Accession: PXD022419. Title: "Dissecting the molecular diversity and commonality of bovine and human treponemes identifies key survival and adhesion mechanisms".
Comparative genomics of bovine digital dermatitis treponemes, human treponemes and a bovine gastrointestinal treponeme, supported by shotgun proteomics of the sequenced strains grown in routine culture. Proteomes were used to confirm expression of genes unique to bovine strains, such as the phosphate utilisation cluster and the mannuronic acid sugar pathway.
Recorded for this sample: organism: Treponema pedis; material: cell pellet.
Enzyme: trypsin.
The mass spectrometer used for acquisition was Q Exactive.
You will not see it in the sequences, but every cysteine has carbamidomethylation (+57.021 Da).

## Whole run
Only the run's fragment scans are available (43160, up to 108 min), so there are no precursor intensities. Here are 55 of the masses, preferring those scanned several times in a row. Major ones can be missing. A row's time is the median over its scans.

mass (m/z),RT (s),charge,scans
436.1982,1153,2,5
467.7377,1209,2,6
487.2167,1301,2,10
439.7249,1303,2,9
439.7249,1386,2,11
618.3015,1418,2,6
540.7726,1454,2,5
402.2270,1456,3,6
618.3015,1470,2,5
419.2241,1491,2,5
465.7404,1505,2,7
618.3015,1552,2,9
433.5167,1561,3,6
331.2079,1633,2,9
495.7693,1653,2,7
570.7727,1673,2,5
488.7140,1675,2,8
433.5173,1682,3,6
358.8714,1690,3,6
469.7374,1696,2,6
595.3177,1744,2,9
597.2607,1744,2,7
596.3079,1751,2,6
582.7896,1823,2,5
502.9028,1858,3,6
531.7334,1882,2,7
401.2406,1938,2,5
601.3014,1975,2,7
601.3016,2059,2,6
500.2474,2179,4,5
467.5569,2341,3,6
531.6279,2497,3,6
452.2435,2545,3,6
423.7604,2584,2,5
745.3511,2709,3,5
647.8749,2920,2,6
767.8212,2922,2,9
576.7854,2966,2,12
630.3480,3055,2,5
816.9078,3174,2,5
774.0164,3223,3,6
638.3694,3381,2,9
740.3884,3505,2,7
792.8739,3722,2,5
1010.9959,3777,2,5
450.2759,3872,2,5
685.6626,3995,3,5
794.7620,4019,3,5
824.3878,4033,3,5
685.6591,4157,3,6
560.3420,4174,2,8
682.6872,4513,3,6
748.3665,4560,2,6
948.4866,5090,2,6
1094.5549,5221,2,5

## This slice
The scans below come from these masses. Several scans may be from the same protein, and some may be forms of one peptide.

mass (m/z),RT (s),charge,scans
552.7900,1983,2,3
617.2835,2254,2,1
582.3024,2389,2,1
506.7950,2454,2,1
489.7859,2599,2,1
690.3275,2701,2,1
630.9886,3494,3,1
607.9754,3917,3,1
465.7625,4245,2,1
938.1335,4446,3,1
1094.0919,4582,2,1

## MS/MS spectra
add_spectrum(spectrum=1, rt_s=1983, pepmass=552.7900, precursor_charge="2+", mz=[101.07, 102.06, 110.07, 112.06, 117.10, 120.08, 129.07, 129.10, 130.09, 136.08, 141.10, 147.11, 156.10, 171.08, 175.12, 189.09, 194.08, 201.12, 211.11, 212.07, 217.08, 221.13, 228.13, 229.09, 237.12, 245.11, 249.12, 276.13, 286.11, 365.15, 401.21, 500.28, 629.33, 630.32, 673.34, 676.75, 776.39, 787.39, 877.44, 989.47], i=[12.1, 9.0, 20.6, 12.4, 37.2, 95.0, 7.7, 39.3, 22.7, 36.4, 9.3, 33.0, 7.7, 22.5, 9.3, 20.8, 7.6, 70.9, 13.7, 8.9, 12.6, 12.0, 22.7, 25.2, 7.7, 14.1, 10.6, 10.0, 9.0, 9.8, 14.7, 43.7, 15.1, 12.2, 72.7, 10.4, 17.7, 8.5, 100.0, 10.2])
What it could be:
1. VQTFEVRPE: firm
Protein: PASTA domain containing protein (TPE_2737, S6A9A0, Treponema pedis)
Ions assigned: 245.11: y2, 401.21: y3, 500.28: y4, 629.33: y5, 776.39: y6, 877.44: y7, 228.13: b2, 211.11: b2-NH3, 101.07: imm(Q), 102.06: imm(E), 120.08: imm(F)

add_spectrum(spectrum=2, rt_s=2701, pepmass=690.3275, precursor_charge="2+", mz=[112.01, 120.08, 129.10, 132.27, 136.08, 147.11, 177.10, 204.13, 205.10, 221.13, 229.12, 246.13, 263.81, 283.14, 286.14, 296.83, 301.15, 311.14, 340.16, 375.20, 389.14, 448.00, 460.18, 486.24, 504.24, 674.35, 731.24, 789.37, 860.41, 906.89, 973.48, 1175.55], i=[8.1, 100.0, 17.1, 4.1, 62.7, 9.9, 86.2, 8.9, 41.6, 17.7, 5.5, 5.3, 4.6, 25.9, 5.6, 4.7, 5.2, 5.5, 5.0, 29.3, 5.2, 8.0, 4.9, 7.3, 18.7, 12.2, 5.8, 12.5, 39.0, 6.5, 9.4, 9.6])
What it could be:
1. GFSDIADGIEGNGK: firm
Protein: PASTA domain containing protein (TPE_2737, S6A9A0, Treponema pedis)
Ions assigned: 147.11: y1, 204.13: y2, 375.20: y4, 504.24: y5, 674.35: y7, 789.37: y8, 860.41: y9, 1175.55: y12, 205.10: b2, 129.10: y1-H2O, 301.15: y3-NH3, 486.24: y5-H2O, 389.14: b4-H2O, 177.10: a2, 229.12: internal DI, 286.14: internal DGI, 120.08: imm(F)

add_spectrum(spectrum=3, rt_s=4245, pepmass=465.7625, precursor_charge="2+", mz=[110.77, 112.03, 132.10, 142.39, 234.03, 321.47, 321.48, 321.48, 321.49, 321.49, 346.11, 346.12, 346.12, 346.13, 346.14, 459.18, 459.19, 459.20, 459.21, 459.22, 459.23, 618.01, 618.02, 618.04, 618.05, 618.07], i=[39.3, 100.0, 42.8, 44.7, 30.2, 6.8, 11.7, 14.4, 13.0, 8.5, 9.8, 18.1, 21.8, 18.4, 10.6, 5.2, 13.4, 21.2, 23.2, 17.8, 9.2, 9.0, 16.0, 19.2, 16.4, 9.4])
What it could be:
1. TDEILNIL: good
Protein: Methyl-accepting chemotaxis protein (TPE_1165, S5ZU23, Treponema pedis)
Ions assigned: 132.10: y1, 346.12: b3, 459.21: b4

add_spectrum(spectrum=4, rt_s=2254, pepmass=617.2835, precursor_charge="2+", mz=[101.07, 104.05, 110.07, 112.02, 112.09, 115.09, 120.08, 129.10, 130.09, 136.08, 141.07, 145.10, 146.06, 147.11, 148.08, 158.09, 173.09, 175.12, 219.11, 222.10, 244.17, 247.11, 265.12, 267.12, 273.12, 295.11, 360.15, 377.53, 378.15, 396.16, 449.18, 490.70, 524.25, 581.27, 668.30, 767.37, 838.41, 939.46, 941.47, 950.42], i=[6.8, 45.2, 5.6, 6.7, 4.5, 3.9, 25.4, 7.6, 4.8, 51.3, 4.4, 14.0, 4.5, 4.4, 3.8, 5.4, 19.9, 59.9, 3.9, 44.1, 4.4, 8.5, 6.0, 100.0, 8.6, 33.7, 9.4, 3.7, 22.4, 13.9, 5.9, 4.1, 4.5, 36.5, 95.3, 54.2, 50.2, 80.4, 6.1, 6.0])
What it could be:
1. MYTAVSGFSDR: firm
Protein: Methyl-accepting chemotaxis protein (TPE_1165, S5ZU23, Treponema pedis)
Ions assigned: 175.12: y1, 524.25: y4, 581.27: y5, 668.30: y6, 767.37: y7, 838.41: y8, 939.46: y9, 295.11: b2, 396.16: b3, 158.09: y1-NH3, 273.12: y2-NH3, 360.15: y3-NH3, 378.15: b3-H2O, 449.18: b4-H2O, 267.12: a2, 145.10: internal TA-CO, 173.09: internal TA, 247.11: internal YT-H2O, 265.12: internal YT, 104.05: imm(M), 112.09: imm(R-NH3), 120.08: imm(F), 136.08: imm(Y)

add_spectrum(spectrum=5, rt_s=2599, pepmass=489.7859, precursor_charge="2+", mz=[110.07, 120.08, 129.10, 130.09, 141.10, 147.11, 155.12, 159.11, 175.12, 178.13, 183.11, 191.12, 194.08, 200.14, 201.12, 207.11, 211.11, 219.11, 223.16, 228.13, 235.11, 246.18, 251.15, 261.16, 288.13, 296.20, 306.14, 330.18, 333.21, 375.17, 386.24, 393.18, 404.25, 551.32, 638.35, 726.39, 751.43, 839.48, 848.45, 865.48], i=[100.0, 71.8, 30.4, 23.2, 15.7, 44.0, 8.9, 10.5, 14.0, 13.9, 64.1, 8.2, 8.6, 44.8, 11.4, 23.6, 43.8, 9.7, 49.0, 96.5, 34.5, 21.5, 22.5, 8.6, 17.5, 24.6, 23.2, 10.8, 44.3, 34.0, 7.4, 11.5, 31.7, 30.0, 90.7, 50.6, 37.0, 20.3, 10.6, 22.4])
What it could be:
1. LNISFASVK: firm
Protein: Pyruvate, phosphate dikinase (HMPREF9195_01459, A0AA87NQM2, Treponema medium)
Ions assigned: 147.11: y1, 246.18: y2, 333.21: y3, 404.25: y4, 551.32: y5, 638.35: y6, 751.43: y7, 865.48: y8, 228.13: b2, 129.10: y1-H2O, 130.09: y1-NH3, 386.24: y4-H2O, 848.45: y8-NH3, 211.11: b2-NH3, 200.14: a2, 183.11: internal IS-H2O, 191.12: internal FA-CO, 201.12: internal IS, 207.11: internal SF-CO, 219.11: internal FA, 235.11: internal SF, 288.13: internal SFA-H2O, 306.14: internal SFA, 393.18: internal SFAS, 120.08: imm(F)

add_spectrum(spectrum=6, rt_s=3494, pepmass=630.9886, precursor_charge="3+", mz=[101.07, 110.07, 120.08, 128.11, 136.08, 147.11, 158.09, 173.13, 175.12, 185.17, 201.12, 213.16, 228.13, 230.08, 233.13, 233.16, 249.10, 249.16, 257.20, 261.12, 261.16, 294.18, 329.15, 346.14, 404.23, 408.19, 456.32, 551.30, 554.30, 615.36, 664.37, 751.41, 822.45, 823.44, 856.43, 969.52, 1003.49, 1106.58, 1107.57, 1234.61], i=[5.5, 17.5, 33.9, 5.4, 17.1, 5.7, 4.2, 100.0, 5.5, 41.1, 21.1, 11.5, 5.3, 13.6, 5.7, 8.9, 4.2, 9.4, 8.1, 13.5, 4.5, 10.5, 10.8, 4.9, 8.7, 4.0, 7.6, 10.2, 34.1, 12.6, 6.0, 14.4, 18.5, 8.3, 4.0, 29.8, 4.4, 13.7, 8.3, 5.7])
What it could be:
1. SLNDVQQHFASLFTAGR: firm
Protein: PASTA domain containing protein (TPE_2737, S6A9A0, Treponema pedis)
Ions assigned: 175.12: y1, 404.23: y4, 551.30: y5, 664.37: y6, 751.41: y7, 822.45: y8, 969.52: y9, 1106.58: y10, 1234.61: y11, 201.12: b2, 158.09: y1-NH3, 173.13: a2, 228.13: internal LN, 230.08: internal ND, 233.16: internal LF-CO, 261.16: internal LF, 329.15: internal NDV, 101.07: imm(Q), 110.07: imm(H), 120.08: imm(F)

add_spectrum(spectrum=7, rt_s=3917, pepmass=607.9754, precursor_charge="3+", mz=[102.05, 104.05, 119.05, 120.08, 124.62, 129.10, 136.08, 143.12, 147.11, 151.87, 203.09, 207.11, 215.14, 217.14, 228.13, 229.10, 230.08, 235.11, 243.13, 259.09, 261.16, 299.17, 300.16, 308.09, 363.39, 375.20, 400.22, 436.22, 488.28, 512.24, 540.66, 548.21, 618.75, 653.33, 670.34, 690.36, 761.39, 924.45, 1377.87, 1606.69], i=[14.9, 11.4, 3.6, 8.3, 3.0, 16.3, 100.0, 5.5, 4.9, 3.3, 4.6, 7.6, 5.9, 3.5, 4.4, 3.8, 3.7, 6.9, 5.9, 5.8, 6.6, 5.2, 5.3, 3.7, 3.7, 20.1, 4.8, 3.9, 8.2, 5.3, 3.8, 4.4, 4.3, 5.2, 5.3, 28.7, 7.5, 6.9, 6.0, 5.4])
What it could be:
1. LEGAGLEEVYAAMLNNK: firm
Protein: PASTA domain containing protein (TPE_2737, S6A9A0, Treponema pedis)
Ions assigned: 147.11: y1, 261.16: y2, 375.20: y3, 488.28: y4, 690.36: y6, 761.39: y7, 924.45: y8, 243.13: b2, 300.16: b3, 670.34: b7, 129.10: y1-H2O, 215.14: a2, 203.09: internal AM, 207.11: internal YA-CO, 228.13: internal LN, 235.11: internal YA, 259.09: internal EE, 299.17: internal GAGL, 102.05: imm(E), 104.05: imm(M), 136.08: imm(Y)

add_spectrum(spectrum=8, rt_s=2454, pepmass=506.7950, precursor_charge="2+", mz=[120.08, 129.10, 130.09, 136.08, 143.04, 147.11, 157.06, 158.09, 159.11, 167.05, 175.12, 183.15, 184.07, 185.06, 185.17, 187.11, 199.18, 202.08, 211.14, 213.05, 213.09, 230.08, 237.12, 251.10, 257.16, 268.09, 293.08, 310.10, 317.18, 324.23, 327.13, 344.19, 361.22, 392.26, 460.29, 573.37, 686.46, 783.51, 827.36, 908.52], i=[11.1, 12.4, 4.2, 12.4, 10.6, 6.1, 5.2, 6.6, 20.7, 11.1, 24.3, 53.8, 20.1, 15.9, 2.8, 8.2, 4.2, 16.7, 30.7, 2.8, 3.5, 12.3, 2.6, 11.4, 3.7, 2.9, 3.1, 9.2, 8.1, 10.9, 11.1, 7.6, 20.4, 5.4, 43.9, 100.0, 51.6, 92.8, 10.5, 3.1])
What it could be:
1. NDPLLVSVR: firm
Protein: Pyruvate, phosphate dikinase (HMPREF9195_01459, A0AA87NQM2, Treponema medium)
Ions assigned: 175.12: y1, 361.22: y3, 460.29: y4, 573.37: y5, 686.46: y6, 783.51: y7, 392.26: y7++, 230.08: b2, 327.13: b3, 158.09: y1-NH3, 257.16: y2-NH3, 344.19: y3-NH3, 213.05: b2-NH3, 310.10: b3-NH3, 202.08: a2, 159.11: internal VS-CO, 183.15: internal PL-CO, 187.11: internal VS, 211.14: internal PL, 213.09: internal DP, 324.23: internal PLL

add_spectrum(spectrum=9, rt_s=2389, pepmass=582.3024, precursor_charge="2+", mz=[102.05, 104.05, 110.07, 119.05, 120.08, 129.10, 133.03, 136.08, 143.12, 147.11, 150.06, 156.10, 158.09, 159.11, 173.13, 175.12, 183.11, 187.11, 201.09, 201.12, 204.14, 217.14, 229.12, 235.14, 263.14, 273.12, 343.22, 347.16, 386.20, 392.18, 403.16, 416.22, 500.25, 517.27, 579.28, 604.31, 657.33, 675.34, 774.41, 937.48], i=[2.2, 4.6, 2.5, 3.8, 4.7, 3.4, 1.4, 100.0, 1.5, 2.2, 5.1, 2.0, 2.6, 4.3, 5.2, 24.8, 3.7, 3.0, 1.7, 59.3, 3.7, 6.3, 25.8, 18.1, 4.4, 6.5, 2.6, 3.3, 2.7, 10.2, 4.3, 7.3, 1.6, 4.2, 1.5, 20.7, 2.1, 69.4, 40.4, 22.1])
What it could be:
1. VSLDAVYPDGK: tentative
Protein: PASTA domain containing protein (TPE_2737, S6A9A0, Treponema pedis), if the peptide is right
Ions assigned: 147.11: y1, 204.14: y2, 416.22: y4, 579.28: y5, 187.11: b2, 129.10: y1-H2O, 159.11: a2, 136.08: imm(Y)

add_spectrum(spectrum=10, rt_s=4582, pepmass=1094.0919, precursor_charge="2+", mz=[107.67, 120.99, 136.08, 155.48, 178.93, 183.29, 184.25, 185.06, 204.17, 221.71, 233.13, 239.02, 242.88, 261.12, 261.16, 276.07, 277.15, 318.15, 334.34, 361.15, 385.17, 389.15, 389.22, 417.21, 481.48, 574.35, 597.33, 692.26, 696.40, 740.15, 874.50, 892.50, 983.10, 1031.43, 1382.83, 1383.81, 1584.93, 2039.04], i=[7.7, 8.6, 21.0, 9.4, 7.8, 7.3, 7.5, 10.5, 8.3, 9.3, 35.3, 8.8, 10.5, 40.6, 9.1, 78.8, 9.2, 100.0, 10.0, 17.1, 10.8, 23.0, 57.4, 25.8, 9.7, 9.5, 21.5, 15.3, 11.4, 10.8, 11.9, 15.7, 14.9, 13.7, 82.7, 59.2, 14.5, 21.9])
What it could be:
1. CDIPYGVPEGTVLVLTVLNK: good
Protein: PASTA domain containing protein (TPE_2737, S6A9A0, Treponema pedis)
Ions assigned: 261.16: y2, 574.35: y5, 1382.83: y13, 276.07: b2, 389.15: b3, 361.15: a3, 318.15: internal PYG, 417.21: internal PYGV, 597.33: internal PEGTVL, 136.08: imm(Y)

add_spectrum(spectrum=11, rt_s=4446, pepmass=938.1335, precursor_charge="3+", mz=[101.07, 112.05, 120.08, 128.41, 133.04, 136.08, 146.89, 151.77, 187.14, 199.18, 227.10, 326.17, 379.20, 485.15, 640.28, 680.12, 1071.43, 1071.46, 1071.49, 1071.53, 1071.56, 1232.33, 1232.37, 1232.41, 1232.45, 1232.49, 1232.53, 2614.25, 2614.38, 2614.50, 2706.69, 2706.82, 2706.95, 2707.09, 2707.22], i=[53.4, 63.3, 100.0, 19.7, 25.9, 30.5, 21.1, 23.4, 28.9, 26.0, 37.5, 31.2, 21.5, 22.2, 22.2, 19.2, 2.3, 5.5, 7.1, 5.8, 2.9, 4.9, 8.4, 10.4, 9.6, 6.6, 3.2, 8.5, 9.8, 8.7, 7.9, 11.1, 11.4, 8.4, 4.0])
What it could be: no peptide assigned

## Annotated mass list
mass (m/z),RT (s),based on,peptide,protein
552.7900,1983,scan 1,VQTFEVRPE,PASTA domain containing protein (S6A9A0)
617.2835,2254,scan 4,MYTAVSGFSDR,Methyl-accepting chemotaxis protein (S5ZU23)
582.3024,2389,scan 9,VSLDAVYPDGK (uncertain),"PASTA domain containing protein (S6A9A0), if the peptide is right"
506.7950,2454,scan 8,NDPLLVSVR,"Pyruvate, phosphate dikinase (A0AA87NQM2)"
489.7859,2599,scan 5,LNISFASVK,"Pyruvate, phosphate dikinase (A0AA87NQM2)"
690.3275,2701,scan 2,GFSDIADGIEGNGK,PASTA domain containing protein (S6A9A0)
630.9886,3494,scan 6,SLNDVQQHFASLFTAGR,PASTA domain containing protein (S6A9A0)
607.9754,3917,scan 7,LEGAGLEEVYAAMLNNK,PASTA domain containing protein (S6A9A0)
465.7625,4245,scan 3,TDEILNIL,Methyl-accepting chemotaxis protein (S5ZU23)
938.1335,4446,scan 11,unknown,-
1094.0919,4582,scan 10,CDIPYGVPEGTVLVLTVLNK,PASTA domain containing protein (S6A9A0)

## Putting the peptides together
- Scans 1, 2, 6, 7 and 10: 5 peptides of PASTA domain containing protein (TPE_2737, S6A9A0, Treponema pedis). These scans cover residues 2-15, 123-139, 196-212, 302-321 and 323-331 of its 331 residues. Scan 9 may belong here too.
- Scans 3 and 4: 2 peptides of Methyl-accepting chemotaxis protein (TPE_1165, S5ZU23, Treponema pedis). These scans cover residues 524-534 and 542-549 of its 549 residues.
- Scans 5 and 8: 2 peptides of Pyruvate, phosphate dikinase (HMPREF9195_01459, A0AA87NQM2, Treponema medium). These scans cover residues 90-98 and 658-666 of its 920 residues.